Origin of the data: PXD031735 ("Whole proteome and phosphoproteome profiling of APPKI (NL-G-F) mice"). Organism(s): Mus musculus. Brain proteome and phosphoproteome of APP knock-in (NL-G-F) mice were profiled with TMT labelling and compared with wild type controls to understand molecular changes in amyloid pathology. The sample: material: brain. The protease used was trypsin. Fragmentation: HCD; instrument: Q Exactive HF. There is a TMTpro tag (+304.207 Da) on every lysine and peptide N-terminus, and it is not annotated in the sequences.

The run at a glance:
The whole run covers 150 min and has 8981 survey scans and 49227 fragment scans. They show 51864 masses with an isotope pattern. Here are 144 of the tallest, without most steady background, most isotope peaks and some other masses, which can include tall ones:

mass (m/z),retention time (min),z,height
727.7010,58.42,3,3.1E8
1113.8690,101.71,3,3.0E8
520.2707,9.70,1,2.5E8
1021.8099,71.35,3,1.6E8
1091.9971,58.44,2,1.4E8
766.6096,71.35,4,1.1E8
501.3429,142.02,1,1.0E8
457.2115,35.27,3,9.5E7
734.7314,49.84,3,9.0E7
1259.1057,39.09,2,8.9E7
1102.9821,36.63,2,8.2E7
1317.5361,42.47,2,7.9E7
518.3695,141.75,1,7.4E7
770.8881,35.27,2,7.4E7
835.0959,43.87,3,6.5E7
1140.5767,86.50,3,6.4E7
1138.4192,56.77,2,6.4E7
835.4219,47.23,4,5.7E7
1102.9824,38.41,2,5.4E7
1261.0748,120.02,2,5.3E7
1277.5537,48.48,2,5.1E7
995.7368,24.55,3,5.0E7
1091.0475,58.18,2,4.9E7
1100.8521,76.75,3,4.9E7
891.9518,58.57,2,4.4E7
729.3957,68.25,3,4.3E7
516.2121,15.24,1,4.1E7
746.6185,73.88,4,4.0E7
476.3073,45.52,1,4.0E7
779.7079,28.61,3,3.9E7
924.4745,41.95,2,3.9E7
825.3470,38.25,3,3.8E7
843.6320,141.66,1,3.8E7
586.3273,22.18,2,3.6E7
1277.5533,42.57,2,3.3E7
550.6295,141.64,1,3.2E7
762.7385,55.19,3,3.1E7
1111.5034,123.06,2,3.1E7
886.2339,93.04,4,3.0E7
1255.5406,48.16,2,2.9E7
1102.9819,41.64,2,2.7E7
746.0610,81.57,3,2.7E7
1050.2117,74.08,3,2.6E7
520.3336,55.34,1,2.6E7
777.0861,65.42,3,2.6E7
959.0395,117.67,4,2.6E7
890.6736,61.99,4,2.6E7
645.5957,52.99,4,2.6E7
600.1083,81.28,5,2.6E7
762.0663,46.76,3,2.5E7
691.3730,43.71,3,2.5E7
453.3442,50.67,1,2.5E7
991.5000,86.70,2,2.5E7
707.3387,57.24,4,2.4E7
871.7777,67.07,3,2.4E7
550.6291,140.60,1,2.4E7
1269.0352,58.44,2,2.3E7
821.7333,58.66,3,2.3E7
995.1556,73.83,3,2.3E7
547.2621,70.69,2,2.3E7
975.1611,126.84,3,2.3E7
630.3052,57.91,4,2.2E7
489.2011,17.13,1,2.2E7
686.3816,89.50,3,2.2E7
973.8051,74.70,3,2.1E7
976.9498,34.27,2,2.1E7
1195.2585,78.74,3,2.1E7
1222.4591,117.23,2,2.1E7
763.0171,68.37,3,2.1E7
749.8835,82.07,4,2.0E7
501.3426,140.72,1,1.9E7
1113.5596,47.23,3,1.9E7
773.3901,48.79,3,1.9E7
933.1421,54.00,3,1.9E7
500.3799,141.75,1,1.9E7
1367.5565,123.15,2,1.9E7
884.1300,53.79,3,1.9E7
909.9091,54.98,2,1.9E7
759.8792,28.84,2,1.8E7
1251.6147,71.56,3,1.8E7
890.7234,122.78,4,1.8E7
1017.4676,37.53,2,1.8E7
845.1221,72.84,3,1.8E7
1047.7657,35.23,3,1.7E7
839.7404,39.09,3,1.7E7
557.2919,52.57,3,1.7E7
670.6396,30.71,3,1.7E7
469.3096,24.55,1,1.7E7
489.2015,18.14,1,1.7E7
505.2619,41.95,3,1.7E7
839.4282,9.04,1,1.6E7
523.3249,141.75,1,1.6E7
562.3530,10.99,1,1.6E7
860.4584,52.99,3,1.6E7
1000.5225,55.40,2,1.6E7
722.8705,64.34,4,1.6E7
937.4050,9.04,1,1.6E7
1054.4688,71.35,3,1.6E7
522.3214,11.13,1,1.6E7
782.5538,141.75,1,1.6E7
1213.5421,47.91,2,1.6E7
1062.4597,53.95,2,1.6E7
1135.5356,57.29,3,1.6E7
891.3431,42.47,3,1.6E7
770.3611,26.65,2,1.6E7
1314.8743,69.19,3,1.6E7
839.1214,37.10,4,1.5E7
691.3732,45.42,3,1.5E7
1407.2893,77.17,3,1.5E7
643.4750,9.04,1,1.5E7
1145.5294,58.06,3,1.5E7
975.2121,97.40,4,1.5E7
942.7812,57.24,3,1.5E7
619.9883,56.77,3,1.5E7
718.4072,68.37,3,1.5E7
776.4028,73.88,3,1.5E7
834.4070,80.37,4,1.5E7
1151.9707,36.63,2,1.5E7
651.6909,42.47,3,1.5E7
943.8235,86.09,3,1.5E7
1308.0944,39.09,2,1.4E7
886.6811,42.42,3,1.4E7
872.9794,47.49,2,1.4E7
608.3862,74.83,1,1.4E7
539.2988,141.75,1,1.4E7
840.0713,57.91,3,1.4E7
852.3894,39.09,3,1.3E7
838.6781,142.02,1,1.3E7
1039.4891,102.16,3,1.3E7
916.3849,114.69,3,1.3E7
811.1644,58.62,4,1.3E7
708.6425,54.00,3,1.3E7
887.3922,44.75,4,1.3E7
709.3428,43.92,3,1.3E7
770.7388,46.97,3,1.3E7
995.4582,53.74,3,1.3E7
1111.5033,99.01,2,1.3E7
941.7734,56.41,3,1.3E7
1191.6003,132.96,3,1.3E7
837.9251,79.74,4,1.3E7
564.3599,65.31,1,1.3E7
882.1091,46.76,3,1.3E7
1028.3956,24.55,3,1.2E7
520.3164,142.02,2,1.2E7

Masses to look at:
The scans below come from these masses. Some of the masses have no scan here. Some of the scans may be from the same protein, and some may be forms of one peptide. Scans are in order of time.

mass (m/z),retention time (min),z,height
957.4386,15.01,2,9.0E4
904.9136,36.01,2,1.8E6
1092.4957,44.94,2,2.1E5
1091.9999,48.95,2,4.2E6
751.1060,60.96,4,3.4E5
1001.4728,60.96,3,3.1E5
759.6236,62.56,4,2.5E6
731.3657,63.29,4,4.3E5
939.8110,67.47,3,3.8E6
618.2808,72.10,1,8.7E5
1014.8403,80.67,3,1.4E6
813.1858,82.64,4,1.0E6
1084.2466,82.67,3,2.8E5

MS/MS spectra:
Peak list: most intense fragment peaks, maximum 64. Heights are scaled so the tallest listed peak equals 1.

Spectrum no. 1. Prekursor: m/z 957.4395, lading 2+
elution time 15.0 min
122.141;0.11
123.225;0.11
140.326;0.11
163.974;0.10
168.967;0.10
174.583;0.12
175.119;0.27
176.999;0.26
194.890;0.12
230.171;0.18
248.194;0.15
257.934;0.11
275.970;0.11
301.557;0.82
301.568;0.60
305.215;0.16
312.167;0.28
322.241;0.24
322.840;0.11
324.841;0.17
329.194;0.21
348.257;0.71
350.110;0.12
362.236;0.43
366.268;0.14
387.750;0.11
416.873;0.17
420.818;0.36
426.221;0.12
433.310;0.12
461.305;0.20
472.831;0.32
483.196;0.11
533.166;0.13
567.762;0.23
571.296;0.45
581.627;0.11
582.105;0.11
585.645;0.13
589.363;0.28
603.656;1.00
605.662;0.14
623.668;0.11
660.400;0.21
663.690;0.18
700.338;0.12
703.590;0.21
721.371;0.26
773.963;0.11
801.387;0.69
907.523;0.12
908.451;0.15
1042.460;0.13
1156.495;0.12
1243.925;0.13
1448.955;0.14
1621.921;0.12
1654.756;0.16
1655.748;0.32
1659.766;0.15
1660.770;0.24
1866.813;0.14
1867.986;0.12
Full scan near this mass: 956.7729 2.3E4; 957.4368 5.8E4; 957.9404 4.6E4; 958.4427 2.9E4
Likeliest peptide: GVQAGNS[Phospho]DTEGGQPGR (secure)
Source protein: Apoptotic chromatin condensation inducer in the nucleus (Acin1, Q9JIX8)
Annotation:
175.119  y1
305.215  whole tag
312.167  y3-NH3
329.194  y3
362.236  b1
433.310  a2
461.305  b2
571.296  y6
589.363  b3
660.400  b4
700.338  y7
801.387  y8
908.451  prec-H3PO4++
1156.495  y12-H3PO4

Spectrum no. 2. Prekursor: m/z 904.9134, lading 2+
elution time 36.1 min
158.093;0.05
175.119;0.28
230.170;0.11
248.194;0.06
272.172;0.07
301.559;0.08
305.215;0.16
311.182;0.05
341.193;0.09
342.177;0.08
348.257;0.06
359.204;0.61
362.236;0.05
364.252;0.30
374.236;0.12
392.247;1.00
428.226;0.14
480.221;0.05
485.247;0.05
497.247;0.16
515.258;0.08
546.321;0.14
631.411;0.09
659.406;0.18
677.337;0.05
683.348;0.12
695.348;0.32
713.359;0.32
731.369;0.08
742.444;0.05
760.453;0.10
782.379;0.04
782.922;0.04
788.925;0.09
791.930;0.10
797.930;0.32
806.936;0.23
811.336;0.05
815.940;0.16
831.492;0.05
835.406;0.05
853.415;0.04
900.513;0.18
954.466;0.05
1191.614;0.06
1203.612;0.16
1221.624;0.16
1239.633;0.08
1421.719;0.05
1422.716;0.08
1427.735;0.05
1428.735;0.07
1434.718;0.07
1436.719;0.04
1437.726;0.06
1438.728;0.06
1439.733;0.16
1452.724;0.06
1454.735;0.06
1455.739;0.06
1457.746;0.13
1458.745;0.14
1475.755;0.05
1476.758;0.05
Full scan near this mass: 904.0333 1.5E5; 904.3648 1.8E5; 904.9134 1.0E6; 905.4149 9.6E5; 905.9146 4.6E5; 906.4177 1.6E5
Likeliest peptide: SPGLTAS[Phospho]PTSS[Phospho]PSR (secure)
Source protein: FHF complex subunit HOOK-interacting protein 1B (Fhip1b, Q3U2I3)
Annotation:
158.093  y1-NH3
175.119  y1
305.215  whole tag
341.193  y3-H2O
342.177  y3-NH3
359.204  y3
364.252  a1
392.247  b1
428.226  y4-H3PO4
515.258  y5-H3PO4
546.321  b3
631.411  a4
659.406  b4
713.359  y7-H3PO4
742.444  b5-H2O
760.453  b5
811.336  y7
831.492  b6
900.513  b7-H3PO4

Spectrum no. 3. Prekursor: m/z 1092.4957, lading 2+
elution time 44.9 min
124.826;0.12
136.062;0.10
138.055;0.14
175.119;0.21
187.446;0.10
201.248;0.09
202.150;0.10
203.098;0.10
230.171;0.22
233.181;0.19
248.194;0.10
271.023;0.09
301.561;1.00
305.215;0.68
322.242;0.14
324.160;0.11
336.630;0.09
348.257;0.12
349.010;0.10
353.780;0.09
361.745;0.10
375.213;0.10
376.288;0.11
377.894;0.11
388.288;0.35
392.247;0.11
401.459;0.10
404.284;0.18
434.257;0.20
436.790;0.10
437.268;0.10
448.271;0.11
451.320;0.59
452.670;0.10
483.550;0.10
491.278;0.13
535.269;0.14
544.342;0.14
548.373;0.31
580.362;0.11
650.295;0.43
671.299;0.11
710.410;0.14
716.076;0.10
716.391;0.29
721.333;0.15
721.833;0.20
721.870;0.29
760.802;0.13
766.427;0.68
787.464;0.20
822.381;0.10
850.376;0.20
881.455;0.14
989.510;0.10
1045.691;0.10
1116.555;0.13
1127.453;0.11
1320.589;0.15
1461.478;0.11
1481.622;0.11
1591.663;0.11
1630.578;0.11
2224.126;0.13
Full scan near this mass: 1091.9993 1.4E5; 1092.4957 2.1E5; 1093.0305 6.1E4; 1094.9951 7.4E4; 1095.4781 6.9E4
Likeliest peptide: DDDAET[Phospho]GLTDGEEK with an M+1 precursor (favoured); or DDDAETGLT[Phospho]DGEEK with an M+1 precursor (outside chance)
Too few site-determining ions to place the modification firmly.
Source protein: Synaptotagmin-1 (Syt1, P46096)
Annotation for the first candidate:
305.215  whole tag
392.247  a1
451.320  y1
535.269  b2
580.362  y2
650.295  b3
721.333  b4
766.427  y4
822.381  a5
850.376  b5
881.455  y5

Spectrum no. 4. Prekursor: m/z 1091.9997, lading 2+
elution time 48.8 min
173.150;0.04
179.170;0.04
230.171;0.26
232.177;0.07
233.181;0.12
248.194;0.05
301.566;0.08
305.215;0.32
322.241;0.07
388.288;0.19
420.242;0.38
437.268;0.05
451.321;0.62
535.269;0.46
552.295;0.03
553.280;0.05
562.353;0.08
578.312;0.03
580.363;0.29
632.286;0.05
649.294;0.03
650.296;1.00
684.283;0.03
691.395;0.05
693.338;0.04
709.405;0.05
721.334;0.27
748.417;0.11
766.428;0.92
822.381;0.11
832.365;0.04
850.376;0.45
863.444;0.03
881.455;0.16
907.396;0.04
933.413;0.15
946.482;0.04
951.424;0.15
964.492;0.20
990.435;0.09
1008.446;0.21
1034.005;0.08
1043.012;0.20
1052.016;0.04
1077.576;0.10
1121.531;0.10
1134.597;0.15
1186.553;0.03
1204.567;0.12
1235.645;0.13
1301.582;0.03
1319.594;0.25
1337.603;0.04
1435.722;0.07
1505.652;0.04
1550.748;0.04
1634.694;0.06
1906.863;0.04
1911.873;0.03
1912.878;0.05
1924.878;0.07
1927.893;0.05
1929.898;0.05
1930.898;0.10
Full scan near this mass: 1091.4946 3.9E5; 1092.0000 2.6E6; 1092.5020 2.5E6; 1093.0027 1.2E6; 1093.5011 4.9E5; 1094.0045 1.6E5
Likeliest peptide: DDDAETGLT[Phospho]DGEEK (secure)
Source protein: Synaptotagmin-1 (Syt1, P46096)
Annotation:
305.215  whole tag
420.242  b1
451.321  y1
535.269  b2
562.353  y2-H2O
580.363  y2
632.286  b3-H2O
650.296  b3
691.395  y3-H2O
693.338  a4
709.405  y3
721.334  b4
748.417  y4-H2O
766.428  y4
822.381  a5
832.365  b5-H2O
850.376  b5
863.444  y5-H2O
881.455  y5
933.413  b6-H2O
951.424  b6
964.492  y6-H3PO4
990.435  b7-H2O
1008.446  b7
1043.012  prec-H3PO4++
1077.576  y7-H3PO4
1121.531  b8
1134.597  y8-H3PO4
1204.567  b9-H3PO4
1235.645  y9-H3PO4
1319.594  b10-H3PO4
1435.722  y11-H3PO4
1505.652  b12-H3PO4
1550.748  y12-H3PO4
1634.694  b13-H3PO4

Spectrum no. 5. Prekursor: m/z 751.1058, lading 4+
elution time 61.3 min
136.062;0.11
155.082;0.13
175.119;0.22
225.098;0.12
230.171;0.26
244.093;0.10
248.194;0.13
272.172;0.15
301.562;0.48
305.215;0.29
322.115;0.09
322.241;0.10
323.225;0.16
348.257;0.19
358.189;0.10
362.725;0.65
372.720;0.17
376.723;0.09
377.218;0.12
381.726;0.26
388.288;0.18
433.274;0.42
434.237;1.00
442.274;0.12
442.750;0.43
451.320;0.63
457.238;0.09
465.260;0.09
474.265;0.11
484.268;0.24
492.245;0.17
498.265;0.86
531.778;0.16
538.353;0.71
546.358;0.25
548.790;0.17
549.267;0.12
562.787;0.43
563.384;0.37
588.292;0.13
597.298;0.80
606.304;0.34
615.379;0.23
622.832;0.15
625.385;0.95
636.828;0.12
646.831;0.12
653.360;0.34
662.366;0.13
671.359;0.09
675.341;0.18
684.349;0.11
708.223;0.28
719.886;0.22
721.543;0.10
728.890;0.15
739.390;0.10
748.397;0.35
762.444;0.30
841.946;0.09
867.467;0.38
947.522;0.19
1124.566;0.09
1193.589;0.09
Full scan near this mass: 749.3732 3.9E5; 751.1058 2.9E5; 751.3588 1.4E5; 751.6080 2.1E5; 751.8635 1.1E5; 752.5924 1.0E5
Likeliest peptide: QLS[Phospho]HDQESVGPPS[Phospho]LDGQHSSK (secure)
Source protein: Rho GTPase-activating protein 21 (Arhgap21, Q6DFV3)
Annotation:
155.082  int(GP)
225.098  int(HS)
244.093  int(DQ)
305.215  whole tag
372.720  y4-H2O++
376.723  b4-H3PO4++
381.726  y4++
433.274  b1
434.237  b5-H3PO4++
451.320  y1
465.260  y6-H2O++
474.265  y6++
498.265  b6-H3PO4++
531.778  y7++
538.353  y2
546.358  b2
562.787  b7-H3PO4++
606.304  b8-H3PO4++
615.379  b3-H3PO4
622.832  y9-H3PO4++
625.385  y3
671.359  y10-H3PO4++
684.349  b10-H3PO4++
719.886  y11-H3PO4++
748.397  y12-H3PO4++
762.444  y4
867.467  b5-H3PO4
947.522  y6
1124.566  b7-H3PO4

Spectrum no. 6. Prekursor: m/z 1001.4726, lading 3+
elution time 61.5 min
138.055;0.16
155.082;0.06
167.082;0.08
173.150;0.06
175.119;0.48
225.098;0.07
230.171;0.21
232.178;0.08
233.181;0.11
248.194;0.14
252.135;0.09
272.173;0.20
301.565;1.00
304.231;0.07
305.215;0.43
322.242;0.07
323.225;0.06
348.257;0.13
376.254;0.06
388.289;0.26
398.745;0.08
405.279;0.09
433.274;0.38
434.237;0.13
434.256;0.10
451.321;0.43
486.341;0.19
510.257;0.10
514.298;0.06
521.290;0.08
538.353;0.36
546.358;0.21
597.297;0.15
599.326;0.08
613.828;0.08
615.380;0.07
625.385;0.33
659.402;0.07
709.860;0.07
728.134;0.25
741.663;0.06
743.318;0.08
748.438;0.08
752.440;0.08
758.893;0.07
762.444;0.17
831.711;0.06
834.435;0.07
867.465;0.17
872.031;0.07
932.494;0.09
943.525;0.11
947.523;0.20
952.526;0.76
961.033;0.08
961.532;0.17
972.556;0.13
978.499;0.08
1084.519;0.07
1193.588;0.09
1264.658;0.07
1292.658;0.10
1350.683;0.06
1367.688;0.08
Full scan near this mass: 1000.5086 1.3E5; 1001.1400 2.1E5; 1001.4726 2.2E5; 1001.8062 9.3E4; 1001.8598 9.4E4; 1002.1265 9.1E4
Likeliest peptide: QLS[Phospho]HDQESVGPPS[Phospho]LDGQHSSK with an M+1 precursor (favoured); or QLS[Phospho]HDQES[Phospho]VGPPSLDGQHSSK with an M+1 precursor (outside chance)
Too few site-determining ions to place the modification firmly.
Source protein: Rho GTPase-activating protein 21 (Arhgap21, Q6DFV3)
Annotation for the first candidate:
252.135  int(GPP)
305.215  whole tag
405.279  a1
433.274  b1
434.237  b5-H3PO4++
451.321  y1
538.353  y2
546.358  b2
615.380  b3-H3PO4
625.385  y3
752.440  b4-H3PO4
762.444  y4
867.465  b5-H3PO4
947.523  y6
1367.688  b10-H3PO4

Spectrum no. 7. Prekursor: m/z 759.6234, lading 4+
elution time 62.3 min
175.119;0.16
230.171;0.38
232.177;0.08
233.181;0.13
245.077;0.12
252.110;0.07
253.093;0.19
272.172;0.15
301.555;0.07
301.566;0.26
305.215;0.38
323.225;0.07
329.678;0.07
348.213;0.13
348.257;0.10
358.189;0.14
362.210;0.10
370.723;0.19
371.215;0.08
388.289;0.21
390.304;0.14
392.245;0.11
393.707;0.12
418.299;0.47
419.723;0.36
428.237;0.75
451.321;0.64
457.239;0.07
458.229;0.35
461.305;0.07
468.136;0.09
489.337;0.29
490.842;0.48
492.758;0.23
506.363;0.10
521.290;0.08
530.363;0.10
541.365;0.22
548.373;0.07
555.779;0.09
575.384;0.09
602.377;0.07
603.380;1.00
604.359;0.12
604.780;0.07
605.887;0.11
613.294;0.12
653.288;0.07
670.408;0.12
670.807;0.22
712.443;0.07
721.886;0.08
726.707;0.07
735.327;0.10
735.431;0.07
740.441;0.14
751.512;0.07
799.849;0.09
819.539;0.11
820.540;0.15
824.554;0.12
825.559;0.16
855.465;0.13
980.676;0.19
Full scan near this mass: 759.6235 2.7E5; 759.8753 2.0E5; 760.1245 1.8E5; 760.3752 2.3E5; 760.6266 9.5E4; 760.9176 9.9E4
Likeliest peptide: LANHDEGS[Phospho]DDEEEETPKK (secure)
Source protein: Coiled-coil and C2 domain-containing protein 1A (Cc2d1a, Q8K1A6)
Annotation:
245.077  int(DE)
252.110  int(NH)
253.093  int(HD)
305.215  whole tag
362.210  b4-NH3++
370.723  b4++
390.304  a1
418.299  b1
419.723  b5-NH3++
428.237  b5++
451.321  y1
489.337  b2
490.842  y3++
492.758  b6++
530.363  int(PK)
541.365  y4++
555.779  b8-H3PO4++
575.384  a3
603.380  b3
605.887  y5++
613.294  b9-H3PO4++
670.408  y6++
670.807  b10-H3PO4++
712.443  a4
735.327  b11-H3PO4++
740.441  b4
799.849  b12-H3PO4++
855.465  b5
980.676  y3

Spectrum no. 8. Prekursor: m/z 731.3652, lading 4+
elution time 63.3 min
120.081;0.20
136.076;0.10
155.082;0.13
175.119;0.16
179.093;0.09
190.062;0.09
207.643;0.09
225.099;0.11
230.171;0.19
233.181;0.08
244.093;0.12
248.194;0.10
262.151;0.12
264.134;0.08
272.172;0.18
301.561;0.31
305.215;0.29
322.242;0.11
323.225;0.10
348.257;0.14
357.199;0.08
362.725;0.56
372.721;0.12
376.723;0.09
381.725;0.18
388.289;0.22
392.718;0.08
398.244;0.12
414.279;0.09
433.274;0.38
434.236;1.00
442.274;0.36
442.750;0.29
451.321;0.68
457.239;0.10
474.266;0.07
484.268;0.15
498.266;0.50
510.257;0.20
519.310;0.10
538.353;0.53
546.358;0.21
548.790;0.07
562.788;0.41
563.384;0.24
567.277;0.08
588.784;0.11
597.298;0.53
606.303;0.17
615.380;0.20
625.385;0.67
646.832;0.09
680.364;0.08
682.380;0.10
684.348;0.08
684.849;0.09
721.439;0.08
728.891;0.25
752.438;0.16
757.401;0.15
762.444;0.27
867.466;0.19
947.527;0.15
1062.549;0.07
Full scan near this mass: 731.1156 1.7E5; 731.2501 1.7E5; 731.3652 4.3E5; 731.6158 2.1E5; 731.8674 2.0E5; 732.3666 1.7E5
Likeliest peptide: QLS[Phospho]HDQESVGPPSLDGQHSSK with an M+1 precursor (secure)
Source protein: Rho GTPase-activating protein 21 (Arhgap21, Q6DFV3)
Annotation:
155.082  int(GP)
225.099  int(HS)
244.093  int(DQ)
305.215  whole tag
372.721  y4-H2O++
376.723  b4-H3PO4++
381.725  y4++
433.274  b1
434.236  b5-H3PO4++
451.321  y1
474.266  y6++
498.266  b6-H3PO4++
510.257  int(PPSLD)
538.353  y2
546.358  b2
562.788  b7-H3PO4++
567.277  int(PPSLDG)
606.303  b8-H3PO4++
615.380  b3-H3PO4
625.385  y3
680.364  y10++
684.348  b10-H3PO4++
684.849  b10-H3PO4++ 13C
728.891  y11++
752.438  b4-H3PO4
757.401  y12++
762.444  y4
867.466  b5-H3PO4
947.527  y6
1062.549  y7

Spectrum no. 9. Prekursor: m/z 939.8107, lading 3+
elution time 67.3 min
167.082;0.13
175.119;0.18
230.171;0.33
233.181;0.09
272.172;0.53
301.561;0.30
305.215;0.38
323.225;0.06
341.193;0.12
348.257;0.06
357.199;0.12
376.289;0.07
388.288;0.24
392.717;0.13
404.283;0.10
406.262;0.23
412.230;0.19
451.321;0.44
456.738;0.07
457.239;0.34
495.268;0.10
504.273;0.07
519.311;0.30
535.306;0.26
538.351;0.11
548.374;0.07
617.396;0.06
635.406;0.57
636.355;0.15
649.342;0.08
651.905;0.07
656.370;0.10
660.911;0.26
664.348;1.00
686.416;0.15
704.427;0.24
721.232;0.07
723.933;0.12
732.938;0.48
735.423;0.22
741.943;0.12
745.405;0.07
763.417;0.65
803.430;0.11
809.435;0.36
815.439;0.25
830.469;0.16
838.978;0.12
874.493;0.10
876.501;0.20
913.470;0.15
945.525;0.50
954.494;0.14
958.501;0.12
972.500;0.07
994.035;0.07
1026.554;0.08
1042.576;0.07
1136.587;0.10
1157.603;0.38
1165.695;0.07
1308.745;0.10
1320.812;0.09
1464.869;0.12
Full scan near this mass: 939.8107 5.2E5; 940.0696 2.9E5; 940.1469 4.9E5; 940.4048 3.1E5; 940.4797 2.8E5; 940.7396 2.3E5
Likeliest peptide: TEEVLS[Phospho]PDGSPSKS[Phospho]PSK (probable)
Source protein: Gamma-adducin (Add3, Q9QYB5)
Annotation:
305.215  whole tag
406.262  b1
451.321  y1
535.306  b2
538.351  y2
617.396  y3-H2O
635.406  y3
636.355  a3
660.911  y7-H3PO4++
664.348  b3
704.427  y4-H3PO4
732.938  y9-H3PO4++
735.423  a4
745.405  b4-H2O
763.417  b4
838.978  y11-H3PO4++
876.501  b5
945.525  b6-H3PO4
1042.576  b7-H3PO4
1157.603  b8-H3PO4
1320.812  y7-H3PO4
1464.869  y9-H3PO4

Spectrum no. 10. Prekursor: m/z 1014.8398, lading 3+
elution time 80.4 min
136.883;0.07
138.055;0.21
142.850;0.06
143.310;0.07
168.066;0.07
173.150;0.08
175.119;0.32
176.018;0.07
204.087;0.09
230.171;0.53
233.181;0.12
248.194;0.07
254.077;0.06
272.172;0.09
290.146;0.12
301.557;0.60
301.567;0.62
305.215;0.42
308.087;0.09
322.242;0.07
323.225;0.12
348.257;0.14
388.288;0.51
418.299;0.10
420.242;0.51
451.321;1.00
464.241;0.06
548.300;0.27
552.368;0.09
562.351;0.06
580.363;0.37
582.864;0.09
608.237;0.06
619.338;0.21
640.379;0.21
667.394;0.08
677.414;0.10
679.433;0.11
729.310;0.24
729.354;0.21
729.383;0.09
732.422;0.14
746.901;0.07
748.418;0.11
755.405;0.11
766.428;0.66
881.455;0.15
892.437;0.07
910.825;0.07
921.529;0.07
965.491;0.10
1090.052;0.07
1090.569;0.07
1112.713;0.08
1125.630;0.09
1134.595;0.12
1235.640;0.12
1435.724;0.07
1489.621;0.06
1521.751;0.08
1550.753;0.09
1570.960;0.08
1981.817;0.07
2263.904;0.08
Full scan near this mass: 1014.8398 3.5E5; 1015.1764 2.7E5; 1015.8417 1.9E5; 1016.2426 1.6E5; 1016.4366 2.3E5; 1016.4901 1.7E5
Compared with scan 4, this peptide measures about 859.51 Da heavier. Recurring here: scan 4's b1, y1, y2, y4 and y5.
Likeliest peptide: DQALKDDDAETGLT[Phospho]DGEEK (probable); or DQALKDDDAET[Phospho]GLTDGEEK (outside chance)
Too few site-determining ions to place the modification firmly.
Source protein: Synaptotagmin-1 (Syt1, P46096)
Annotation for the first candidate:
305.215  whole tag
420.242  b1
451.321  y1
548.300  b2
562.351  y2-H2O
580.363  y2
582.864  b5++
619.338  b3
640.379  b6++
732.422  b4
748.418  y4-H2O
755.405  b8++
766.428  y4
881.455  y5
1090.052  b15-H3PO4++
1134.595  y8-H3PO4
1235.640  y9-H3PO4
1435.724  y11-H3PO4
1521.751  prec++
1550.753  y12-H3PO4

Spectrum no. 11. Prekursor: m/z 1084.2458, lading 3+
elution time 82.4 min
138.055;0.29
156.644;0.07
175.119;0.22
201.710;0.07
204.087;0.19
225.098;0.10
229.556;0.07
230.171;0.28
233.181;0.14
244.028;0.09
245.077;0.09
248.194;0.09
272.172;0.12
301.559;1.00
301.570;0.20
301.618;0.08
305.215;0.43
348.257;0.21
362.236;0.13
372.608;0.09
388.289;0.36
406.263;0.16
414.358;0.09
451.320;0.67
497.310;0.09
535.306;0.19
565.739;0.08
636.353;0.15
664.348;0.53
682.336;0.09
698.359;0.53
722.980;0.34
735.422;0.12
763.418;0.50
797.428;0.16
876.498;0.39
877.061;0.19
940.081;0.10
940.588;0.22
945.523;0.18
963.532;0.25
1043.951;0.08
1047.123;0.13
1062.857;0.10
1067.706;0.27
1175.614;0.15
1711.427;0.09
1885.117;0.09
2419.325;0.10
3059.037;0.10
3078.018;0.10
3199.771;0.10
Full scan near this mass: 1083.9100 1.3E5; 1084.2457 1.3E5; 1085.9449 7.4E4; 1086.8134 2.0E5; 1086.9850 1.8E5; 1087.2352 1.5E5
Likeliest peptide: TEEVLSPDGS[Phospho]PSKS[Phospho]PSKK with an M+1 precursor (favoured); or TEEVLSPDGS[Phospho]PS[Phospho]KSPSKK with an M+1 precursor (outside chance)
Too few site-determining ions to place the modification firmly.
Source protein: Gamma-adducin (Add3, Q9QYB5)
Annotation for the first candidate:
305.215  whole tag
406.263  b1
451.320  y1
535.306  b2
636.353  a3
664.348  b3
735.422  a4
763.418  b4
876.498  b5
877.061  y8-H3PO4++
945.523  b6-H2O
963.532  b6
1067.706  y4
1175.614  b8

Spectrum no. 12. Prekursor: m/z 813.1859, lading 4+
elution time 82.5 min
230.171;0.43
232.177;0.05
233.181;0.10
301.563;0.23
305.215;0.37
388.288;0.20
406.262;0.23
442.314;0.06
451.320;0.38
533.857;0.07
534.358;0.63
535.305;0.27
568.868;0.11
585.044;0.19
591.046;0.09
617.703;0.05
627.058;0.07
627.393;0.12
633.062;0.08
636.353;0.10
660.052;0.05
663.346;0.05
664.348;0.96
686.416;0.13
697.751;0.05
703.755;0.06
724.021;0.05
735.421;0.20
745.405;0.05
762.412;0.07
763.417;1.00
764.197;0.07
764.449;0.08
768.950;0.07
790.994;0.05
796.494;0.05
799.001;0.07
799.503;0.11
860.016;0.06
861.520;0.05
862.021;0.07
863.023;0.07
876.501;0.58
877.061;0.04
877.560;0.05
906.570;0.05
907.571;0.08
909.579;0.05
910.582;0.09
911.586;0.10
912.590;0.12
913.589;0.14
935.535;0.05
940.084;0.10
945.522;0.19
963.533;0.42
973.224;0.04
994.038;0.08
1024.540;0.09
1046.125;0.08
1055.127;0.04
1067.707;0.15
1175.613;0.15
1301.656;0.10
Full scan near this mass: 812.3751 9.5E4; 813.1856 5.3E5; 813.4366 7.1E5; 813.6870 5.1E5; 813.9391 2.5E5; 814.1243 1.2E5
Against scan 9, the neutral mass is about 432.30 Da heavier. Recurring here: scan 9's b1, b2, b3, b4, b5 and y1. Moved by the same mass: scan 9's y3 to 1067.707 (y4 here).
Likeliest peptide: TEEVLSPDGS[Phospho]PSKS[Phospho]PSKK (probable)
Source protein: Gamma-adducin (Add3, Q9QYB5)
Annotation:
305.215  whole tag
406.262  b1
442.314  y2++
451.320  y1
534.358  y4++
535.305  b2
568.868  y5-H3PO4++
617.703  y8+++
636.353  a3
664.348  b3
735.421  a4
745.405  b4-H2O
763.417  b4
876.501  b5
877.061  y8-H3PO4++
877.560  y8-H3PO4++ 13C
935.535  a6
945.522  b6-H2O
963.533  b6
1067.707  y4
1175.613  b8
1301.656  b10-H3PO4

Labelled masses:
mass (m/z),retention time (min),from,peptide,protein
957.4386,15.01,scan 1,GVQAGNS[Phospho]DTEGGQPGR,Acin1
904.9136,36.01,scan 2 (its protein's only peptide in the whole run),SPGLTAS[Phospho]PTSS[Phospho]PSR,Fhip1b (rests on one peptide)
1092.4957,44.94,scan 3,DDDAET[Phospho]GLTDGEEK with an M+1 precursor (site uncertain),Syt1
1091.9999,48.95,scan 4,DDDAETGLT[Phospho]DGEEK,Syt1
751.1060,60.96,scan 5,QLS[Phospho]HDQESVGPPS[Phospho]LDGQHSSK,Arhgap21
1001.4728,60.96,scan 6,QLS[Phospho]HDQESVGPPS[Phospho]LDGQHSSK with an M+1 precursor (site uncertain),Arhgap21
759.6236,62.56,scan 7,LANHDEGS[Phospho]DDEEEETPKK,Cc2d1a
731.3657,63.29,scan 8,QLS[Phospho]HDQESVGPPSLDGQHSSK with an M+1 precursor,Arhgap21
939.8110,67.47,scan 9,TEEVLS[Phospho]PDGSPSKS[Phospho]PSK,Add3
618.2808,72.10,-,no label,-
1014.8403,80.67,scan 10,DQALKDDDAETGLT[Phospho]DGEEK (site uncertain),Syt1
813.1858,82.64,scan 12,TEEVLSPDGS[Phospho]PSKS[Phospho]PSKK,Add3
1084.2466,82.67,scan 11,TEEVLSPDGS[Phospho]PSKS[Phospho]PSKK with an M+1 precursor (site uncertain),Add3

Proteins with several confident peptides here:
- Scans 3, 4 and 10: 2 peptides of Synaptotagmin-1 (Syt1, P46096). These scans cover residues 115-133 of its 421 residues.
- Scans 9, 11 and 12: 2 peptides of Gamma-adducin (Add3, Q9QYB5). These scans cover residues 668-685 of its 706 residues.